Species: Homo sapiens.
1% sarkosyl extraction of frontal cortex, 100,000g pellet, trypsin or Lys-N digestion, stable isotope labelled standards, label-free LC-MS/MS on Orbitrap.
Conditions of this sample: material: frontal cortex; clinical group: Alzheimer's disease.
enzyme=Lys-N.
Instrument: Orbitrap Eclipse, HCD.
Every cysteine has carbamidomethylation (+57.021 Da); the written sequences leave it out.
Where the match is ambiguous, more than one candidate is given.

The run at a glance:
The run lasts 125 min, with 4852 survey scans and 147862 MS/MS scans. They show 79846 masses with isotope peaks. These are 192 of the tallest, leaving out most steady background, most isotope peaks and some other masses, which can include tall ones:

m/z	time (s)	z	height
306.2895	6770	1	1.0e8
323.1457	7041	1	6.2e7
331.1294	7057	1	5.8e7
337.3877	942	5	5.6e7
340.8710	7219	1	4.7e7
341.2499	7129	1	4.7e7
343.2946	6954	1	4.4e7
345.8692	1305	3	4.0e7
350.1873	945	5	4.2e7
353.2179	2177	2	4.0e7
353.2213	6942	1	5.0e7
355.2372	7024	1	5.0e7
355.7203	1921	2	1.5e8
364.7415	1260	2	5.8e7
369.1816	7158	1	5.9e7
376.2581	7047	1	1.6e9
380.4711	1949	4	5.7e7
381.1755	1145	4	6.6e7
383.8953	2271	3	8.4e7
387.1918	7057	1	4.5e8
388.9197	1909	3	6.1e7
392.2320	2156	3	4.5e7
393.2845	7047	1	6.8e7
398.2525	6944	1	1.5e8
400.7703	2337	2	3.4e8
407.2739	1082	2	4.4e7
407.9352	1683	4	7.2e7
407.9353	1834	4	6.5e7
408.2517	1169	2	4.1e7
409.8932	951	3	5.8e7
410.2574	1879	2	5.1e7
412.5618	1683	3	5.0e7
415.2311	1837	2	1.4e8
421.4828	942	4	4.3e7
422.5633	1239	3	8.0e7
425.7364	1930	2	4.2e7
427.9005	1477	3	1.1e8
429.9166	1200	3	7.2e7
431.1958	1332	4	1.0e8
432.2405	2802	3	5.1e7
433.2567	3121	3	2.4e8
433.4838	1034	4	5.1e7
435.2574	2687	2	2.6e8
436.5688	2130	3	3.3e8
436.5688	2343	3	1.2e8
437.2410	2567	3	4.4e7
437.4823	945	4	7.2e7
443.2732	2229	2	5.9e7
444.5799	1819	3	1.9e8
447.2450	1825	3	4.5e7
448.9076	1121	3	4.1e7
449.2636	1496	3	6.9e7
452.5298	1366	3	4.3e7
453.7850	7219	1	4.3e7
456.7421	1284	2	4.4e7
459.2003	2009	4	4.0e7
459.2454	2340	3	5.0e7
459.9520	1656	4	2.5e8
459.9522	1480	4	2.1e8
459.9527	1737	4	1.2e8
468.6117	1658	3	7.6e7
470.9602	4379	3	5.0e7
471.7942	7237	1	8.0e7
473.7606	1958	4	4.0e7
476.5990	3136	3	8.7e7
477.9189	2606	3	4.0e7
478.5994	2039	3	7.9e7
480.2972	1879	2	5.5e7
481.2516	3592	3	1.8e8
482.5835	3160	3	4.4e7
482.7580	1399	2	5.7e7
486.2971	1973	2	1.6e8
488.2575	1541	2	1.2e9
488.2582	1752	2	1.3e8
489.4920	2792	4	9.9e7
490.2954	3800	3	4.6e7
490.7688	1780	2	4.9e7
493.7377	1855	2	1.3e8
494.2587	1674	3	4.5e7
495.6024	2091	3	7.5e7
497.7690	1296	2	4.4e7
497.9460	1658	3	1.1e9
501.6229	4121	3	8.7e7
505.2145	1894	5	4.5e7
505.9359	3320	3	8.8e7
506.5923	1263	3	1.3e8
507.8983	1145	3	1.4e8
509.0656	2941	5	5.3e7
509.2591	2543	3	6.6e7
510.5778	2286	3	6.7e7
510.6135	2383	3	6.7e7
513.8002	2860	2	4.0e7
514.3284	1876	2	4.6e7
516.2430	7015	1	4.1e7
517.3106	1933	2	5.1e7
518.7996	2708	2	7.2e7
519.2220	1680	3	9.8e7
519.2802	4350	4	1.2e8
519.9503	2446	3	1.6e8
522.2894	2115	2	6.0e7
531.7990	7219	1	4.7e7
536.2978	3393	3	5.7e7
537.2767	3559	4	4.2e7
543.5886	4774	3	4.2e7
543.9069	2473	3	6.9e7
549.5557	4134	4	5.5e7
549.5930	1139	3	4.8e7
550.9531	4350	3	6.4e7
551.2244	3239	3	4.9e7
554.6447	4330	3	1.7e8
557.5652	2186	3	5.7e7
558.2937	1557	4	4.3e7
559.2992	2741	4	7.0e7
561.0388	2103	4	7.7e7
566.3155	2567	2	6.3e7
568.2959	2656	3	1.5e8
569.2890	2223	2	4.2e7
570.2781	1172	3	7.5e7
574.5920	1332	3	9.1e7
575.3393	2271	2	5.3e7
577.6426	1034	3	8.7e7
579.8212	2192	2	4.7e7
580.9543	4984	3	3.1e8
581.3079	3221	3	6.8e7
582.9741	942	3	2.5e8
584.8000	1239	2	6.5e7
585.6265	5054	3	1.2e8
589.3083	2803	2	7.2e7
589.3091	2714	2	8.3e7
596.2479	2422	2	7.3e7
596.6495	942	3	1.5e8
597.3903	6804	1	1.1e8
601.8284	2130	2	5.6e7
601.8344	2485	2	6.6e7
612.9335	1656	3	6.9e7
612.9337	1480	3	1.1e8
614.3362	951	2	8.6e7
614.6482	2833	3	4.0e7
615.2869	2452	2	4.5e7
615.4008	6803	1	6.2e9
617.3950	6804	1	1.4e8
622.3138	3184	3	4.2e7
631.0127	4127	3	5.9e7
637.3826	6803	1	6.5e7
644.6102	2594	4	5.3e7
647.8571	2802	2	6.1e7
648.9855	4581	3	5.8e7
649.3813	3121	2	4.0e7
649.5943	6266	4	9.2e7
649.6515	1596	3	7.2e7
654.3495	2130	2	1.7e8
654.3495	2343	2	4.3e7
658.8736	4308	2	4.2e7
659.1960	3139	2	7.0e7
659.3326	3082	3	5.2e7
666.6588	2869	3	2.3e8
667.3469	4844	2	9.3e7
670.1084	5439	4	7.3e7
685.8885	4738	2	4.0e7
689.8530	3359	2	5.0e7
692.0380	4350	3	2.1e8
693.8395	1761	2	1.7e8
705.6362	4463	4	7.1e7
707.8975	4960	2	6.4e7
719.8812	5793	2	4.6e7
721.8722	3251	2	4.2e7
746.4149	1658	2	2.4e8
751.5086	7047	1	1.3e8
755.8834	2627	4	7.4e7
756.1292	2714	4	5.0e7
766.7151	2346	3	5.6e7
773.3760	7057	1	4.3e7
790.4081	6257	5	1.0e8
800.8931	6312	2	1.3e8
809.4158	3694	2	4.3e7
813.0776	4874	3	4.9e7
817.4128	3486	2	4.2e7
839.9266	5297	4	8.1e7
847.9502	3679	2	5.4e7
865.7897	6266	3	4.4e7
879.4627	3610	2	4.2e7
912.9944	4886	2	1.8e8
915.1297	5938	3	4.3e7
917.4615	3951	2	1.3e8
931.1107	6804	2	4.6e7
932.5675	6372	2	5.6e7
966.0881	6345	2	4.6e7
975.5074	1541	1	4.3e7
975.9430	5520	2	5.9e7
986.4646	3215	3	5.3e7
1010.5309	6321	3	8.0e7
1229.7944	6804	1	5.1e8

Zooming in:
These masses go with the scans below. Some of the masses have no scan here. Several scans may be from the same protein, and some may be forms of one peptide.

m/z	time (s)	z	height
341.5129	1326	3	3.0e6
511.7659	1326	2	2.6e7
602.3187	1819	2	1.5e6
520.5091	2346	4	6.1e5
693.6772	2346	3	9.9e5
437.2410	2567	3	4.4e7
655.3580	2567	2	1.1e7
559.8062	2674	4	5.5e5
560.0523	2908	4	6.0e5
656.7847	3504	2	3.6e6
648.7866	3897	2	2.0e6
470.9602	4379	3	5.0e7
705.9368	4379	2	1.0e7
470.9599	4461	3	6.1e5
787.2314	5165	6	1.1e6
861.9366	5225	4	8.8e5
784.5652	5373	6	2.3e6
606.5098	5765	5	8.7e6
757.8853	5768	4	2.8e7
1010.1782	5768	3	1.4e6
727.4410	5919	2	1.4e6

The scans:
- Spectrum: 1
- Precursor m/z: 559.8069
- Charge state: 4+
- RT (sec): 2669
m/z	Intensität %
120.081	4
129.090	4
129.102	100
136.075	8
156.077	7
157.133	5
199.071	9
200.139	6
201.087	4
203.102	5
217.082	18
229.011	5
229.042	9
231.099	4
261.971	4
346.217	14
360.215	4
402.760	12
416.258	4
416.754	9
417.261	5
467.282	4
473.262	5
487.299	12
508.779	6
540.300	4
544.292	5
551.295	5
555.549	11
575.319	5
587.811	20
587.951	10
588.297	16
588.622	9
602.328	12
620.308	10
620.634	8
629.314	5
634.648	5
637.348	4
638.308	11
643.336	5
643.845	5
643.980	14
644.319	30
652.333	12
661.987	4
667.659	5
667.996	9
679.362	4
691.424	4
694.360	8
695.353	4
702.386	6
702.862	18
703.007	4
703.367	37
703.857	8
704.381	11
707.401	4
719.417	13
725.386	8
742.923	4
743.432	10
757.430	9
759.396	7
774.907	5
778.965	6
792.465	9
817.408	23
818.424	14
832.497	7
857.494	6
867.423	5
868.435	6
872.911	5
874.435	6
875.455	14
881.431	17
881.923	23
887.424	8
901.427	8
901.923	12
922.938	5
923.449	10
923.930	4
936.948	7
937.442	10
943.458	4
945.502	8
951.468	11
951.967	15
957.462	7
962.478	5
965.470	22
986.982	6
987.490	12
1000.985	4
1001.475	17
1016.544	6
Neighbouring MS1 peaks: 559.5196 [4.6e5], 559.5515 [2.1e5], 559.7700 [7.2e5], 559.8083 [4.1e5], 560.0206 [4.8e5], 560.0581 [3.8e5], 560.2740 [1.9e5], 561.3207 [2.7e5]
What it could be:
1. KSRFTVLTESAAKNTDAVRAA: 99%
Protein: Neurofilament light polypeptide (NEFL, P07196)
Fragment assignments:
* 120.081 = immonium F
* 360.215 = b6++
* 416.258 = y4
* 416.754 = b7++
* 467.282 = b8++
* 473.262 = y9++
* 487.299 = y5
* 508.779 = y10++
* 544.292 = y11++
* 555.549 = p-NH3++++
* 575.319 = b10++
* 587.811 = y12++
* 602.328 = y6
* 637.348 = b12-H2O++
* 643.336 = y13-H2O++
* 652.333 = y13++
* 691.424 = a6
* 702.386 = b6-NH3
* 702.862 = y14++
* 703.367 = y7
* 719.417 = b6
* 759.396 = y15++
* 817.408 = y8
* 832.497 = b7
* 875.455 = b16++
* 945.502 = y9
* 1016.544 = y10

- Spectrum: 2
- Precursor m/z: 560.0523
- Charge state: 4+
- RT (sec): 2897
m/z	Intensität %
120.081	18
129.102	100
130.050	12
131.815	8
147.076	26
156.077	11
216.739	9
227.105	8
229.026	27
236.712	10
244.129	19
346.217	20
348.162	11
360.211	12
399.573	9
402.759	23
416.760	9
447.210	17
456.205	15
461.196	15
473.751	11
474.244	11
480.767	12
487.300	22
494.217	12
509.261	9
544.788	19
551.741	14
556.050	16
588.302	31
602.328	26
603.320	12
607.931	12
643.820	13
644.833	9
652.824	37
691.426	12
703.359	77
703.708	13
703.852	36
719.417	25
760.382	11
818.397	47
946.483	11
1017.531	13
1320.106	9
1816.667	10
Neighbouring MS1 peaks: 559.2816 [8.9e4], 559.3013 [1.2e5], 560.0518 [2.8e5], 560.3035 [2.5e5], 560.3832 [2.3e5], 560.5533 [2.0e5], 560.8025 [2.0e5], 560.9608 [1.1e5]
Compared with scan 1, the neutral mass is about 0.98 Da heavier. Recurring here: that scan's b6, b6++, b7++, y5 and y6. Shifted by that mass, divided by the ion's charge: that scan's y8 to 818.397, y9 to 946.483, y9++ to 473.751, y10 to 1017.531, y10++ to 509.261.
What it could be:
1. KSRFTVLTESAAKN(+0.98)TDAVRAA: 95%
Protein: Neurofilament light polypeptide (NEFL, P07196)
Fragment assignments:
* 120.081 = immonium F
* 244.129 = internal-KN(+0.98)
* 360.211 = b6++
* 416.760 = b7++
* 473.751 = y9++
* 487.300 = y5
* 509.261 = y10++
* 544.788 = y11++
* 588.302 = y12++
* 602.328 = y6
* 603.320 = b5-NH3
* 643.820 = y13-H2O++
* 652.824 = y13++
* 691.426 = a6
* 703.359 = y14++
* 703.708 = y20+++
* 719.417 = b6
* 818.397 = y8
* 946.483 = y9
* 1017.531 = y10

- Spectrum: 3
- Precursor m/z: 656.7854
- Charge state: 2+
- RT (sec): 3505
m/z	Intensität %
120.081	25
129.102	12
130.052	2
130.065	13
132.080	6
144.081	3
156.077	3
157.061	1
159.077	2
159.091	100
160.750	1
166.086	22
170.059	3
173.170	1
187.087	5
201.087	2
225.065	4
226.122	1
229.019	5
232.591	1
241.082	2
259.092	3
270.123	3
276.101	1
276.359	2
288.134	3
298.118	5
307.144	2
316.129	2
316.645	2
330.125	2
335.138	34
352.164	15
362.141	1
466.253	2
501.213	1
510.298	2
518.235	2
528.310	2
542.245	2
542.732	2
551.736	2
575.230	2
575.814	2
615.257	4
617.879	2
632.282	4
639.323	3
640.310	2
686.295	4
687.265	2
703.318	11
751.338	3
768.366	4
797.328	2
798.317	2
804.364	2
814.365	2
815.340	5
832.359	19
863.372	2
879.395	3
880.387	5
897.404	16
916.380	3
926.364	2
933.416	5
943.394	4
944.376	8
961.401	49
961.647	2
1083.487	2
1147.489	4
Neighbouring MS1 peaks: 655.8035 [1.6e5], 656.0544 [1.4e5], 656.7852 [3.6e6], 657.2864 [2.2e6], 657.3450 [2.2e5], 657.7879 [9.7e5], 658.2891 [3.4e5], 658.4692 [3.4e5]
What it could be:
1. KNM(+15.99)QNAEEWF: 99%
Protein: Neurofilament light polypeptide (NEFL, P07196)
Fragment assignments:
* 120.081 = immonium F
* 159.091 = immonium W
* 166.086 = y1
* 201.087 = internal-AE
* 241.082 = internal-EE-H2O
* 259.092 = internal-EE
* 276.101 = internal-M(+15.99)Q
* 288.134 = internal-EW-CO
* 298.118 = internal-EW-H2O
* 316.129 = internal-EW
* 316.645 = b5++
* 352.164 = y2
* 501.213 = b4-NH3
* 518.235 = b4
* 615.257 = b5-NH3
* 632.282 = b5
* 639.323 = b6-CH4SO
* 686.295 = b6-NH3
* 703.318 = b6
* 768.366 = b7-CH4SO
* 804.364 = a7
* 815.340 = b7-NH3
* 832.359 = b7
* 897.404 = b8-CH4SO
* 943.394 = b8-H2O
* 944.376 = b8-NH3
* 961.401 = b8
* 1083.487 = b9-CH4SO
* 1147.489 = b9

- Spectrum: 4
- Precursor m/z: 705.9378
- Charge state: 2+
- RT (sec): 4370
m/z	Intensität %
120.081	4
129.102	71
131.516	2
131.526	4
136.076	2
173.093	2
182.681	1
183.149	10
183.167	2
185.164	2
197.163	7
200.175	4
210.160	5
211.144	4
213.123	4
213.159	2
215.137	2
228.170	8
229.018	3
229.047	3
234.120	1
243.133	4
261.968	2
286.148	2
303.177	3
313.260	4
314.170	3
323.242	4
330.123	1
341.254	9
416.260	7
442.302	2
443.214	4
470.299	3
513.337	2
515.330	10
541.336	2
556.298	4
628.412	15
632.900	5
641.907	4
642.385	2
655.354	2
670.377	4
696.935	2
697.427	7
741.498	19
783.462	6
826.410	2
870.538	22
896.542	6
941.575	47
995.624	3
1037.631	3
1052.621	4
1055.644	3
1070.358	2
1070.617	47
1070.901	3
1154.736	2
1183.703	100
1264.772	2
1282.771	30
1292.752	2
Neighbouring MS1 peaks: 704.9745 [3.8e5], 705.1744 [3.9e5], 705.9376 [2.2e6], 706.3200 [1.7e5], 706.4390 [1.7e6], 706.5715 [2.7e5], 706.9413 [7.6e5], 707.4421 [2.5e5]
What it could be:
1. KVLEAELLVLRQ: 99%
Protein: Neurofilament light polypeptide (NEFL, P07196)
Fragment assignments:
* 185.164 = internal-VL-CO
* 200.175 = a2
* 210.160 = b2-H2O
* 211.144 = b2-NH3
* 213.159 = internal-VL
* 215.137 = internal-LE-CO
* 228.170 = b2
* 243.133 = internal-LE
* 286.148 = y2-NH3
* 303.177 = y2
* 313.260 = a3
* 314.170 = internal-LEA
* 323.242 = b3-H2O
* 341.254 = b3
* 416.260 = y3
* 442.302 = a4
* 443.214 = internal-LEAE
* 470.299 = b4
* 513.337 = a5
* 515.330 = y4
* 541.336 = b5
* 628.412 = y5
* 632.900 = b11++
* 642.385 = a6
* 670.377 = b6
* 696.935 = p-H2O++
* 697.427 = p-NH3++
* 741.498 = y6
* 783.462 = b7
* 870.538 = y7
* 896.542 = b8
* 941.575 = y8
* 1070.617 = y9
* 1183.703 = y10
* 1264.772 = y11-H2O
* 1282.771 = y11

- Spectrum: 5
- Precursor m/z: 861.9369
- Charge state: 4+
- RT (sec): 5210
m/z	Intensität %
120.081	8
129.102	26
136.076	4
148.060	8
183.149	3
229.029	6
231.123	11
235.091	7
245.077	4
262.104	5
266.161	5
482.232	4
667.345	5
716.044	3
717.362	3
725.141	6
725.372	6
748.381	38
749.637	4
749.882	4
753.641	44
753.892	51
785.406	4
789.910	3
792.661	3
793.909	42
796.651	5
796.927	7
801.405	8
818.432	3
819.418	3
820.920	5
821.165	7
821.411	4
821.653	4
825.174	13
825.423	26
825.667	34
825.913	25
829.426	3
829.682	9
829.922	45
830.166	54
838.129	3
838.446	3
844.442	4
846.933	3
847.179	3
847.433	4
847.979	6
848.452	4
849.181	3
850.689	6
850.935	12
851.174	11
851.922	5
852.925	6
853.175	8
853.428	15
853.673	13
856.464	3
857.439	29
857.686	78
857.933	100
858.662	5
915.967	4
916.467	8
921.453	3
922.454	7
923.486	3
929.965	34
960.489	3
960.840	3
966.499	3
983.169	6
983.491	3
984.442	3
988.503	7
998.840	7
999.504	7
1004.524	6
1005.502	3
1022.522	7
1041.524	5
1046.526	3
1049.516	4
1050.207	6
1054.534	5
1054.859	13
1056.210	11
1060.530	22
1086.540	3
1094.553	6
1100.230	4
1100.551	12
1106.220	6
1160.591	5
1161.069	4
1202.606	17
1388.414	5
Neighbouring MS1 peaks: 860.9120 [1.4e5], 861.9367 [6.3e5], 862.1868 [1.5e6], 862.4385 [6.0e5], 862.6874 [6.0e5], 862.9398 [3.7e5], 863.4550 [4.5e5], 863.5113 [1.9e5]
What it could be:
1. KHSEPSRFRALYEQEIRDLRLAAEDATNE: 90%
Protein: Neurofilament light polypeptide (NEFL, P07196)
Fragment assignments:
* 120.081 = immonium F
* 136.076 = immonium Y
* 148.060 = y1
* 245.077 = y2-NH3
* 262.104 = y2
* 266.161 = b2
* 482.232 = b4
* 748.381 = b18+++
* 785.406 = y14-NH3++
* 793.909 = y14++
* 801.405 = b13++
* 857.439 = p-H2O++++
* 857.686 = p-NH3++++
* 857.933 = p-NH3++++ isotope
* 921.453 = b15-NH3++
* 922.454 = y16++
* 929.965 = b15++
* 988.503 = y25+++
* 1004.524 = b25+++
* 1060.530 = y27+++
* 1106.220 = y28+++
* 1160.591 = y20++
* 1202.606 = y11

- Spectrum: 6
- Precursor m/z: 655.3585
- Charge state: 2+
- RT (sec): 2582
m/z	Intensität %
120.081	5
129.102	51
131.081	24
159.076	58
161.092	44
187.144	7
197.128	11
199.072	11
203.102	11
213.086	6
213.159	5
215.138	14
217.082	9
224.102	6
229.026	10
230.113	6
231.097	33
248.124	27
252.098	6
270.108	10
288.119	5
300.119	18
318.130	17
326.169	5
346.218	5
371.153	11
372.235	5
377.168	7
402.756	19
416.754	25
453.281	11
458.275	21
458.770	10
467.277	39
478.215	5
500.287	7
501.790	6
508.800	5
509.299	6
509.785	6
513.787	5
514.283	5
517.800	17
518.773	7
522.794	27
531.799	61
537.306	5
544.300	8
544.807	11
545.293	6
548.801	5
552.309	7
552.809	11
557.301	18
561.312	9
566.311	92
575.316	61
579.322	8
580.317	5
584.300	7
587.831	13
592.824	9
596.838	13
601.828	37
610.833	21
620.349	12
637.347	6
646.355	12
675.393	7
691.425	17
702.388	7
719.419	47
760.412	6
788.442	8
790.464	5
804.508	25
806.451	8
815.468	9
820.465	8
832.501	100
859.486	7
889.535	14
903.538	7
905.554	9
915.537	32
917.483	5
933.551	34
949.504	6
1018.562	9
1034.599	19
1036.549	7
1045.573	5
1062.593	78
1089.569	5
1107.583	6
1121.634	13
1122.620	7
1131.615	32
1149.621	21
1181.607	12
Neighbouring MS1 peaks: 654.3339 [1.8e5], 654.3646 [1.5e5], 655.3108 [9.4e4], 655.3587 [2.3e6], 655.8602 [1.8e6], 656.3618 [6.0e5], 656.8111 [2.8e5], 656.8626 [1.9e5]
Relative to scan 1, this peptide measures about 926.50 Da lighter. The peaks in common include that scan's b6, b7, b7++, b8++ and b10++.
What it could be:
1. KSRFTVLTESAA: 99%
Protein: Neurofilament light polypeptide (NEFL, P07196)
Fragment assignments:
* 120.081 = immonium F
* 131.081 = internal-SA-CO
* 159.076 = internal-SA
* 161.092 = y2
* 187.144 = internal-LT-CO
* 197.128 = internal-LT-H2O
* 199.072 = internal-ES-H2O
* 203.102 = internal-TE-CO
* 213.086 = internal-TE-H2O
* 213.159 = internal-VL
* 215.138 = internal-LT
* 217.082 = internal-ES
* 230.113 = y3-H2O
* 231.097 = internal-TE
* 248.124 = y3
* 270.108 = internal-ESA-H2O
* 288.119 = internal-ESA
* 300.119 = internal-TES-H2O
* 318.130 = internal-TES
* 372.235 = b3
* 377.168 = y4
* 416.754 = b7++
* 458.275 = b8-H2O++
* 458.770 = b8-NH3++
* 467.277 = b8++
* 478.215 = y5
* 522.794 = b9-H2O++
* 531.799 = b9++
* 566.311 = b10-H2O++
* 575.316 = b10++
* 601.828 = b11-H2O++
* 610.833 = b11++
* 620.349 = b5
* 646.355 = p-H2O++
* 691.425 = a6
* 702.388 = b6-NH3
* 719.419 = b6
* 804.508 = a7
* 832.501 = b7
* 905.554 = a8
* 915.537 = b8-H2O
* 933.551 = b8
* 1034.599 = a9
* 1045.573 = b9-NH3
* 1062.593 = b9
* 1121.634 = a10
* 1131.615 = b10-H2O
* 1149.621 = b10
* 1181.607 = y11

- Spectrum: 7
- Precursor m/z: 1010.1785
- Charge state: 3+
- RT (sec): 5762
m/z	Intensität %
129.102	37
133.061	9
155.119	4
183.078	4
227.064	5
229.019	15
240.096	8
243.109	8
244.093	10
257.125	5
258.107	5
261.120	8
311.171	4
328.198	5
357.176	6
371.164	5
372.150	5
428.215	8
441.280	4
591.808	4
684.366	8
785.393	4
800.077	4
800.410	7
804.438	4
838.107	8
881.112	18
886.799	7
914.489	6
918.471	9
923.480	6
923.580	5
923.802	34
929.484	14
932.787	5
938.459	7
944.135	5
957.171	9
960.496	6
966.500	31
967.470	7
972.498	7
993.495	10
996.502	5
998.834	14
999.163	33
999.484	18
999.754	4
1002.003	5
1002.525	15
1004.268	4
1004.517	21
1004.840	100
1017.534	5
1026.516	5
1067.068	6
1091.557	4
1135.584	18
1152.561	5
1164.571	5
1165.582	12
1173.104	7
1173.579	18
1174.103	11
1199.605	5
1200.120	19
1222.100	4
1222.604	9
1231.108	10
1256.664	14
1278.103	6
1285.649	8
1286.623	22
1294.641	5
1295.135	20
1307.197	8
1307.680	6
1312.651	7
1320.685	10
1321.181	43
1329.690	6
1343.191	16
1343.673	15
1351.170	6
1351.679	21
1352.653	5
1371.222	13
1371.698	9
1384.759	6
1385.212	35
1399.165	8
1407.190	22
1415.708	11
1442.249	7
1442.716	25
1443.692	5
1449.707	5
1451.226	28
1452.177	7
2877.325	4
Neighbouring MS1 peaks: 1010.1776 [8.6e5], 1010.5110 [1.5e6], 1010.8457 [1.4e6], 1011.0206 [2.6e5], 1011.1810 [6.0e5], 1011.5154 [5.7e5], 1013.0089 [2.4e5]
What it could be:
1. KAQLQDLNDRFASFIERVHELEQQN: 90%
Protein: Neurofilament light polypeptide (NEFL, P07196)
Fragment assignments:
* 133.061 = y1
* 243.109 = y2-H2O
* 244.093 = y2-NH3
* 261.120 = y2
* 311.171 = b3-NH3
* 328.198 = b3
* 372.150 = y3-NH3
* 441.280 = b4
* 591.808 = b10++
* 684.366 = b6
* 993.495 = y16-NH3++
* 1002.003 = y16++
* 1004.517 = p-NH3+++
* 1026.516 = b9
* 1152.561 = y9
* 1164.571 = y19-NH3++
* 1165.582 = b10-NH3
* 1173.104 = y19++
* 1199.605 = b20++
* 1222.100 = y20-NH3++
* 1222.604 = y20-NH3++ isotope
* 1294.641 = y21++
* 1312.651 = b11-NH3
* 1320.685 = b22++
* 1329.690 = b11
* 1351.170 = y22++

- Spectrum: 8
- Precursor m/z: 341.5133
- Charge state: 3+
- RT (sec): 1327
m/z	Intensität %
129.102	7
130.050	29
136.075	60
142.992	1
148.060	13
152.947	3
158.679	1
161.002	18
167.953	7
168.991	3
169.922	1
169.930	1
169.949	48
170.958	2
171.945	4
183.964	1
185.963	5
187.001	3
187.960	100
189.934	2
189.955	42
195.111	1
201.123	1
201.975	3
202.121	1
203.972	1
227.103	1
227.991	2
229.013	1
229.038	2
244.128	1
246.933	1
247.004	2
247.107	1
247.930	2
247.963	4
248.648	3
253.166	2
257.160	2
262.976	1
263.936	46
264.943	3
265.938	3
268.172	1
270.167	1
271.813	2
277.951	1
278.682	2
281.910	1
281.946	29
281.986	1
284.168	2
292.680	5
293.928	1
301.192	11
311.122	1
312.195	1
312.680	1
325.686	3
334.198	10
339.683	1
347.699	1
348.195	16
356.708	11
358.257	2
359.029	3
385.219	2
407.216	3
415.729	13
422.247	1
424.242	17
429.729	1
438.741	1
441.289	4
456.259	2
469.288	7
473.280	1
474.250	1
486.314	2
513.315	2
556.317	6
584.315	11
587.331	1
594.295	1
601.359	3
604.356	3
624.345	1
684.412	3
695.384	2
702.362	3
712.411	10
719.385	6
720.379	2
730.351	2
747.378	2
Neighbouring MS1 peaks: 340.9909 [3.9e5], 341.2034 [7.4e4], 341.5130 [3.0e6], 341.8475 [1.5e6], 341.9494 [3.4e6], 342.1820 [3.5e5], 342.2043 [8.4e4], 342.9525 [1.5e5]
What it could be:
1. KDIRAQYE: 99%
Protein: Neurofilament light polypeptide (NEFL, P07196)
Fragment assignments:
* 130.050 = y1-H2O
* 136.075 = immonium Y
* 148.060 = y1
* 227.103 = b2-NH3
* 244.128 = b2
* 248.648 = b4-NH3++
* 257.160 = b4++
* 284.168 = b5-NH3++
* 292.680 = b5++
* 311.122 = y2
* 347.699 = b6-H2O++
* 348.195 = b6-NH3++
* 356.708 = b6++
* 385.219 = internal-DIR
* 429.729 = b7-NH3++
* 469.288 = internal-IRAQ
* 513.315 = b4
* 684.412 = a6
* 695.384 = b6-NH3
* 712.411 = b6

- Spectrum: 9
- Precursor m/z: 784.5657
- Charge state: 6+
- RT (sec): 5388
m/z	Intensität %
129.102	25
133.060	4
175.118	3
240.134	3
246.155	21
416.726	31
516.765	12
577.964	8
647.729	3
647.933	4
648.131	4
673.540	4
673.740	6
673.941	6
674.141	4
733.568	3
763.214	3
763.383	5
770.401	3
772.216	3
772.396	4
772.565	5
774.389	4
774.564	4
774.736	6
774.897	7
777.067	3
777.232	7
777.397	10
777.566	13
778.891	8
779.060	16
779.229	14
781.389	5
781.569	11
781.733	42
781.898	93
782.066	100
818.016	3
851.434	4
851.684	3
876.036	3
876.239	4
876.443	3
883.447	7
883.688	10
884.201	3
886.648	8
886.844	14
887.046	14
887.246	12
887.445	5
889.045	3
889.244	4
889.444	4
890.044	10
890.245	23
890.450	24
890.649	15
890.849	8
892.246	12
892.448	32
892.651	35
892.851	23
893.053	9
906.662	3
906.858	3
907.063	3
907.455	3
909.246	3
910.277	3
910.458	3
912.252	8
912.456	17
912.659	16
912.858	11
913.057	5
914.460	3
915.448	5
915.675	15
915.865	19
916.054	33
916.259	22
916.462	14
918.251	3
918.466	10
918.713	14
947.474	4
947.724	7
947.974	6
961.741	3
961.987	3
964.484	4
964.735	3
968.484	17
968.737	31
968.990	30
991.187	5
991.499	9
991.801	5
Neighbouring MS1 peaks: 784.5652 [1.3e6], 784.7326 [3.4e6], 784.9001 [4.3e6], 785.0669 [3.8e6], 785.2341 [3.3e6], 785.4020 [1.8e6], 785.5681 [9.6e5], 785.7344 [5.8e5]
What it could be:
1. KQALQGEREGLEETLRNLQARYEEEVLSREDAEGRLMEAR: 60%
Protein: Neurofilament light polypeptide (NEFL, P07196), if the peptide is right
Fragment assignments:
* 175.118 = y1
* 240.134 = b2-NH3
* 246.155 = y2
* 416.726 = y7++
* 516.765 = y9++
* 577.964 = y15+++
* 763.214 = y39^6
* 763.383 = y39^6 isotope
* 781.569 = p-H2O^6
* 781.733 = p-NH3^6
* 781.898 = p-NH3^6 isotope
* 782.066 = p-NH3^6 2nd isotope

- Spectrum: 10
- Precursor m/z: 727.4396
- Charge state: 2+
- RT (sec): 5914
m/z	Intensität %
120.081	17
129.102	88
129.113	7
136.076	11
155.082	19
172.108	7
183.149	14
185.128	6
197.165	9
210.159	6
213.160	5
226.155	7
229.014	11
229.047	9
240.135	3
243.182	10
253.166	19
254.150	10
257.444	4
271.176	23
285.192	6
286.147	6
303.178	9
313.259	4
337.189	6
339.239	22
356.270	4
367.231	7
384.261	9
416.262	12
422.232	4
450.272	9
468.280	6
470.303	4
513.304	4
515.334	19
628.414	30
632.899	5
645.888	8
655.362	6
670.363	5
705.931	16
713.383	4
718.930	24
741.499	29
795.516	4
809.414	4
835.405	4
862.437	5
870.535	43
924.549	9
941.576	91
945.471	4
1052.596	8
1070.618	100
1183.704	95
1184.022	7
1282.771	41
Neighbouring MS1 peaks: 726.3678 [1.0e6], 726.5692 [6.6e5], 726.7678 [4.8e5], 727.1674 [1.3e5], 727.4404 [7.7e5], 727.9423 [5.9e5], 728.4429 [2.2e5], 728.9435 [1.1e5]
Against scan 4, the neutral mass is about 43.00 Da heavier. Recurring here: that scan's y4, y5, y6, y7, y8, y9, y10 and y11. Moved by the same mass: that scan's b2 to 271.176, b3 to 384.261, b4 to 513.304, b6 to 713.383.
What it could be:
1. (+43.01)-KVLEAELLVLRQ: 90%
Protein: Neurofilament light polypeptide (NEFL, P07196)
Fragment assignments:
* 129.113 = immonium R
* 172.108 = b1
* 213.160 = internal-VL
* 243.182 = a2
* 253.166 = b2-H2O
* 254.150 = b2-NH3
* 271.176 = b2
* 303.178 = y2
* 356.270 = a3
* 367.231 = b3-NH3
* 384.261 = b3
* 416.262 = y3
* 513.304 = b4
* 515.334 = y4
* 628.414 = y5
* 645.888 = b11-NH3++
* 713.383 = b6
* 718.930 = p-NH3++
* 741.499 = y6
* 870.535 = y7
* 924.549 = y8-NH3
* 941.576 = y8
* 1070.618 = y9
* 1183.704 = y10
* 1282.771 = y11

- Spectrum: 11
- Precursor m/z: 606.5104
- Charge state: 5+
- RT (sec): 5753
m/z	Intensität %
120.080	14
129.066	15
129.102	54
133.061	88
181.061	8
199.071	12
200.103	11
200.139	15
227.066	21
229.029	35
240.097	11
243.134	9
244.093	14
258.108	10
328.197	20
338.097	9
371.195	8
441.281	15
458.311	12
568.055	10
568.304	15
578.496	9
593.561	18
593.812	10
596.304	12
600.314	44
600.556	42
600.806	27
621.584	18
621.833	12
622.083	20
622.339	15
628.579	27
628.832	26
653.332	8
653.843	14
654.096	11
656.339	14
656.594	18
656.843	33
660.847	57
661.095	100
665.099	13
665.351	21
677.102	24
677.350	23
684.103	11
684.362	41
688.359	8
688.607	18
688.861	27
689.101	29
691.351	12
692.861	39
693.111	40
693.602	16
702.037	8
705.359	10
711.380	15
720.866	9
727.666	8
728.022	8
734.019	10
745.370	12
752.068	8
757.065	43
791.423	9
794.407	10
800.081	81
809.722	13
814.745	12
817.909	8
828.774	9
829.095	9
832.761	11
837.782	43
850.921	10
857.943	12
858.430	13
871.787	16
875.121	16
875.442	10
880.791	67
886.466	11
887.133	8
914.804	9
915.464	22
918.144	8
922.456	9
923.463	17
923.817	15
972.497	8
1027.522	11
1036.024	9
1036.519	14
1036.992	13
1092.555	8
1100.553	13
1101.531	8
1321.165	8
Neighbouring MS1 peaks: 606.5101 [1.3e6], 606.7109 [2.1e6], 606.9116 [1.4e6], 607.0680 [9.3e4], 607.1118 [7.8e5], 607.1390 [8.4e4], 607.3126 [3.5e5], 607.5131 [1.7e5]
Same neutral mass as scan 7, in a different charge state and at about the same time. The peaks in common include that scan's b3, b4, b6 and y1.
What it could be:
1. KAQLQDLNDRFASFIERVHELEQQN: 99%
Protein: Neurofilament light polypeptide (NEFL, P07196)
Fragment assignments:
* 120.080 = immonium F
* 133.061 = y1
* 200.139 = b2
* 244.093 = y2-NH3
* 328.197 = b3
* 371.195 = internal-LEQ
* 441.281 = b4
* 656.339 = b11-H2O++
* 656.843 = b11-NH3++
* 665.351 = b11++
* 684.362 = b6
* 711.380 = b18+++
* 757.065 = b19+++
* 800.081 = b20+++
* 817.909 = b14++
* 837.782 = b21+++
* 880.791 = b22+++
* 923.463 = b23+++

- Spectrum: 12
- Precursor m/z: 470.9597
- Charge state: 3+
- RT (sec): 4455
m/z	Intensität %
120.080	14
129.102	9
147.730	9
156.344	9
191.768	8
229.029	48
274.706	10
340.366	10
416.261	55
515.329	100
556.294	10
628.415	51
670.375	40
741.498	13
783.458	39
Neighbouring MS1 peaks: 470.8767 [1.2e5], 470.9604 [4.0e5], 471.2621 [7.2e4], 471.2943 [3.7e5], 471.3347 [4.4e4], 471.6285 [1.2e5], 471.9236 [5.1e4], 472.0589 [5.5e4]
The same neutral mass as scan 4, at another charge. Shared peaks include that scan's b6, b7, y3, y4, y5 and y6.
What it could be:
1. KVLEAELLVLRQ: 90%
Protein: Neurofilament light polypeptide (NEFL, P07196)
Fragment assignments:
* 416.261 = y3
* 515.329 = y4
* 628.415 = y5
* 670.375 = b6
* 741.498 = y6
* 783.458 = b7

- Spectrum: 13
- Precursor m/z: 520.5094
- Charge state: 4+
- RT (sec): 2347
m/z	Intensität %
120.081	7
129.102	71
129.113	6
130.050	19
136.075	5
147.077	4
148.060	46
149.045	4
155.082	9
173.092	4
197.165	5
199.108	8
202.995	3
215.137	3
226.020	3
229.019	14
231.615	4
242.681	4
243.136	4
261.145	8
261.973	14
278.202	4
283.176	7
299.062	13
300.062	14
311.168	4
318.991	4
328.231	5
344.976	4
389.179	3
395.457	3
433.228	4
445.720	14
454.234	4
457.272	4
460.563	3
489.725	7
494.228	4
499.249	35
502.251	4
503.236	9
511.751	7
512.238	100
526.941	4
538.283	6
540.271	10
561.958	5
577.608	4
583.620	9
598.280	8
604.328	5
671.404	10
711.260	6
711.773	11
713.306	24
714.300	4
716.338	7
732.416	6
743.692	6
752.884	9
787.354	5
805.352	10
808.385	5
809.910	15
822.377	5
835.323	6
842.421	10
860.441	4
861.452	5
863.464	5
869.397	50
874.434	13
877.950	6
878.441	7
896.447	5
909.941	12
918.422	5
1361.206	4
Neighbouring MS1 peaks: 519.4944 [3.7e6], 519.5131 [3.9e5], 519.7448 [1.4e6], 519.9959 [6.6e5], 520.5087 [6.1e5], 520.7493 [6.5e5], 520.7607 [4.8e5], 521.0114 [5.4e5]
What it could be:
1. KAKTLEIEACRGM(+15.99)NEALE: 90%
Protein: Neurofilament light polypeptide (NEFL, P07196)
Fragment assignments:
* 129.113 = immonium R
* 130.050 = y1-H2O
* 148.060 = y1
* 243.136 = y2-H2O
* 261.145 = y2
* 328.231 = b3
* 457.272 = b8++
* 502.251 = b13+++
* 540.271 = b14+++
* 671.404 = b6
* 752.884 = b13++
* 809.910 = b14++
* 874.434 = b15++
* 909.941 = b16++

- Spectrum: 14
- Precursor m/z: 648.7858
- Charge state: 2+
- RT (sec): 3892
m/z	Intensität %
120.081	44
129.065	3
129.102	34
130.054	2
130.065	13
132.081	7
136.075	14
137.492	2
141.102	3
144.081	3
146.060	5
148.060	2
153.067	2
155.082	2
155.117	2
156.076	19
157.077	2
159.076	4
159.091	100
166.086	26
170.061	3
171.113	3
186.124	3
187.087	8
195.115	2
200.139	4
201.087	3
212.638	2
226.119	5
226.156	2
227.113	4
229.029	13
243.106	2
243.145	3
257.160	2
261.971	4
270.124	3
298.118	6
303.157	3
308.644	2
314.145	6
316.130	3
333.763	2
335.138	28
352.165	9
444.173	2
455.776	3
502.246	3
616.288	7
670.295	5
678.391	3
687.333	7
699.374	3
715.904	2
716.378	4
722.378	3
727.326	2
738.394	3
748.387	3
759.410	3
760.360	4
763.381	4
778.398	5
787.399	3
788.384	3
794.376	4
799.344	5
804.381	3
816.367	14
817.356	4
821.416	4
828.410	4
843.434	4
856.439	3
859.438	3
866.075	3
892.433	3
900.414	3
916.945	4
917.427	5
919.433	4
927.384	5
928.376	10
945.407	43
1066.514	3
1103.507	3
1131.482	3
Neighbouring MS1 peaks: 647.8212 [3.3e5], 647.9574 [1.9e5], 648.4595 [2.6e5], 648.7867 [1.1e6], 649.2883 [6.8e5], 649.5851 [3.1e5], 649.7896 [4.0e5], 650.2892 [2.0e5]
Compared with scan 3, the neutral mass is about 16.00 Da lighter. Shared peaks include scan 3's y1 and y2. Moved by the same mass, divided by the ion's charge: scan 3's b4 to 502.246, b5 to 616.288, b5++ to 308.644, b6 to 687.333, b7 to 816.367.
What it could be:
1. KNMQNAEEWF: 99%
Protein: Neurofilament light polypeptide (NEFL, P07196)
Fragment assignments:
* 120.081 = immonium F
* 159.091 = immonium W
* 166.086 = y1
* 201.087 = internal-AE
* 226.119 = b2-NH3
* 243.106 = internal-QN
* 243.145 = b2
* 298.118 = internal-EW-H2O
* 308.644 = b5++
* 314.145 = internal-QNA
* 316.130 = internal-EW
* 352.165 = y2
* 444.173 = internal-NAEE
* 502.246 = b4
* 616.288 = b5
* 670.295 = b6-NH3
* 687.333 = b6
* 799.344 = b7-NH3
* 816.367 = b7
* 928.376 = b8-NH3
* 945.407 = b8
* 1131.482 = b9

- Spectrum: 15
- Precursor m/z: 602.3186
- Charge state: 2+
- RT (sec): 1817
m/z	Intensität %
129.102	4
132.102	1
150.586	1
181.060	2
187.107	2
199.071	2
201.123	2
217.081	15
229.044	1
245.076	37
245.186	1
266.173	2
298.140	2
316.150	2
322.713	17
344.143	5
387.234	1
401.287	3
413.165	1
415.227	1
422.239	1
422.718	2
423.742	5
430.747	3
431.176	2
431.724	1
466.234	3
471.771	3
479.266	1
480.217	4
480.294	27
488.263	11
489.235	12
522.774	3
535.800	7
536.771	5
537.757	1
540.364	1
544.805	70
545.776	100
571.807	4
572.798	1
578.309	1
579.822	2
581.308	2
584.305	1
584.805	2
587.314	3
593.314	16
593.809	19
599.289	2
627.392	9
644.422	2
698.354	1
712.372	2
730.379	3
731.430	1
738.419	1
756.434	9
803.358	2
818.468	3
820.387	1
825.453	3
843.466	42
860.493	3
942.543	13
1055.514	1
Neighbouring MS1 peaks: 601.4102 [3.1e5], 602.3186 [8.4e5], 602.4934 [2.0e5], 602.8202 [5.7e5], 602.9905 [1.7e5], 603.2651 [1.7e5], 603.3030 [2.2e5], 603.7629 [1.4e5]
What it could be:
1. DEVSESRRLL: 99%
Protein: Neurofilament light polypeptide (NEFL, P07196)
Fragment assignments:
* 132.102 = y1
* 187.107 = internal-VS
* 217.081 = a2
* 245.076 = b2
* 245.186 = y2
* 316.150 = a3
* 322.713 = y5++
* 344.143 = b3
* 387.234 = y6++
* 401.287 = y3
* 413.165 = b4-H2O
* 422.239 = y7-NH3++
* 430.747 = y7++
* 431.176 = b4
* 471.771 = y8-NH3++
* 535.800 = y9-H2O++
* 536.771 = b9++
* 540.364 = y4-NH3
* 544.805 = y9++
* 593.314 = p-H2O++
* 593.809 = p-NH3++
* 627.392 = y5-NH3
* 644.422 = y5
* 756.434 = y6-NH3
* 803.358 = b7
* 843.466 = y7-NH3
* 860.493 = y7
* 942.543 = y8-NH3
* 1055.514 = b9-NH3

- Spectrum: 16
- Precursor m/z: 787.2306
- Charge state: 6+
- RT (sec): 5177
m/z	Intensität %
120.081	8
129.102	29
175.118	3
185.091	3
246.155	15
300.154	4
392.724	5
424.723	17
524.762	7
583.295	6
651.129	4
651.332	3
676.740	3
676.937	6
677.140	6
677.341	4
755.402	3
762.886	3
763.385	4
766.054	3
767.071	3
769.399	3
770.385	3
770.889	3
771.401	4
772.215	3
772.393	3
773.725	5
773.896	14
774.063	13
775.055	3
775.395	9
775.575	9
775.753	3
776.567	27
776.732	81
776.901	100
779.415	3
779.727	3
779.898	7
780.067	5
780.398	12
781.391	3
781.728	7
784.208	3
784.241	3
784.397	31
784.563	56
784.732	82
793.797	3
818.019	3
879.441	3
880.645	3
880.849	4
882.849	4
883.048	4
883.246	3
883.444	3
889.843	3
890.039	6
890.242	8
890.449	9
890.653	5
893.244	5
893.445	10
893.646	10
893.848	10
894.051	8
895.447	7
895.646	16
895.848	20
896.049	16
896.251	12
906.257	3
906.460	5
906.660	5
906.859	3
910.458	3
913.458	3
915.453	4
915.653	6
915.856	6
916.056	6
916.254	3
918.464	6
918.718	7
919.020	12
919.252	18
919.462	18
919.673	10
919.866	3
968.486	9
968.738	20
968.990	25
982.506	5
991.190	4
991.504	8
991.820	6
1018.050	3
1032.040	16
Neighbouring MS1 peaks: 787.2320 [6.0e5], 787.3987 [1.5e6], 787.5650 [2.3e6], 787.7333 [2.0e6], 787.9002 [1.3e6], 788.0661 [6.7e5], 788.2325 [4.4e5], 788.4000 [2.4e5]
What it could be:
1. KQALQGEREGLEETLRNLQARYEEEVLSREDAEGRLM(+15.99)EAR: 60%
Protein: Neurofilament light polypeptide (NEFL, P07196), if the peptide is right
Fragment assignments:
* 120.081 = b2-H2O++
* 175.118 = y1
* 246.155 = y2
* 392.724 = y7-CH4SO++
* 424.723 = y7++
* 524.762 = y9++
* 583.295 = y15+++
* 755.402 = b7
* 776.567 = p-CH4SO^6
* 776.732 = p-CH4SO^6 isotope
* 776.901 = p-CH4SO^6 2nd isotope
* 784.397 = p-NH3^6
* 784.563 = p-NH3^6 isotope
* 784.732 = p-NH3^6 2nd isotope
* 968.486 = b17-NH3++

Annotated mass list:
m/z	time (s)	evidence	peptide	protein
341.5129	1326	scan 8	KDIRAQYE	NEFL
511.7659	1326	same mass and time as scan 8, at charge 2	KDIRAQYE	NEFL
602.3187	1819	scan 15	DEVSESRRLL	NEFL
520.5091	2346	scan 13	KAKTLEIEACRGM(+15.99)NEALE	NEFL
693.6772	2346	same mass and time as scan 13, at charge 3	KAKTLEIEACRGM(+15.99)NEALE	NEFL
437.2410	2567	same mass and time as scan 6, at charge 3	KSRFTVLTESAA	NEFL
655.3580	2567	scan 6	KSRFTVLTESAA	NEFL
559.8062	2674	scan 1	KSRFTVLTESAAKNTDAVRAA	NEFL
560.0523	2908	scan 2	KSRFTVLTESAAKN(+0.98)TDAVRAA	NEFL
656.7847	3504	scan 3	KNM(+15.99)QNAEEWF	NEFL
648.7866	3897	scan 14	KNMQNAEEWF	NEFL
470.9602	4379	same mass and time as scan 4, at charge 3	KVLEAELLVLRQ	NEFL
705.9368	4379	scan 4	KVLEAELLVLRQ	NEFL
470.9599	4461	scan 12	KVLEAELLVLRQ	NEFL
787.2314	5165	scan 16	KQALQGEREGLEETLRNLQARYEEEVLSREDAEGRLM(+15.99)EAR (uncertain)	NEFL, if the peptide is right
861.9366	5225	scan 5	KHSEPSRFRALYEQEIRDLRLAAEDATNE	NEFL
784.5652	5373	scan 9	KQALQGEREGLEETLRNLQARYEEEVLSREDAEGRLMEAR (uncertain)	NEFL, if the peptide is right
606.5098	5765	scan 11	KAQLQDLNDRFASFIERVHELEQQN	NEFL
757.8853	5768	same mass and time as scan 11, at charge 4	KAQLQDLNDRFASFIERVHELEQQN	NEFL
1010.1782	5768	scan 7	KAQLQDLNDRFASFIERVHELEQQN	NEFL
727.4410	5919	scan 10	(+43.01)-KVLEAELLVLRQ	NEFL

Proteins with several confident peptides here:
- Scans 1, 2, 3, 4, 5, 6, 7, 8, 10, 11, 12, 13, 14 and 15: 9 peptides of Neurofilament light polypeptide (NEFL, P07196). These scans cover residues 91-156, 259-266, 271-301 and 303-330 of its 543 residues. Scans 9 and 16 may belong here too.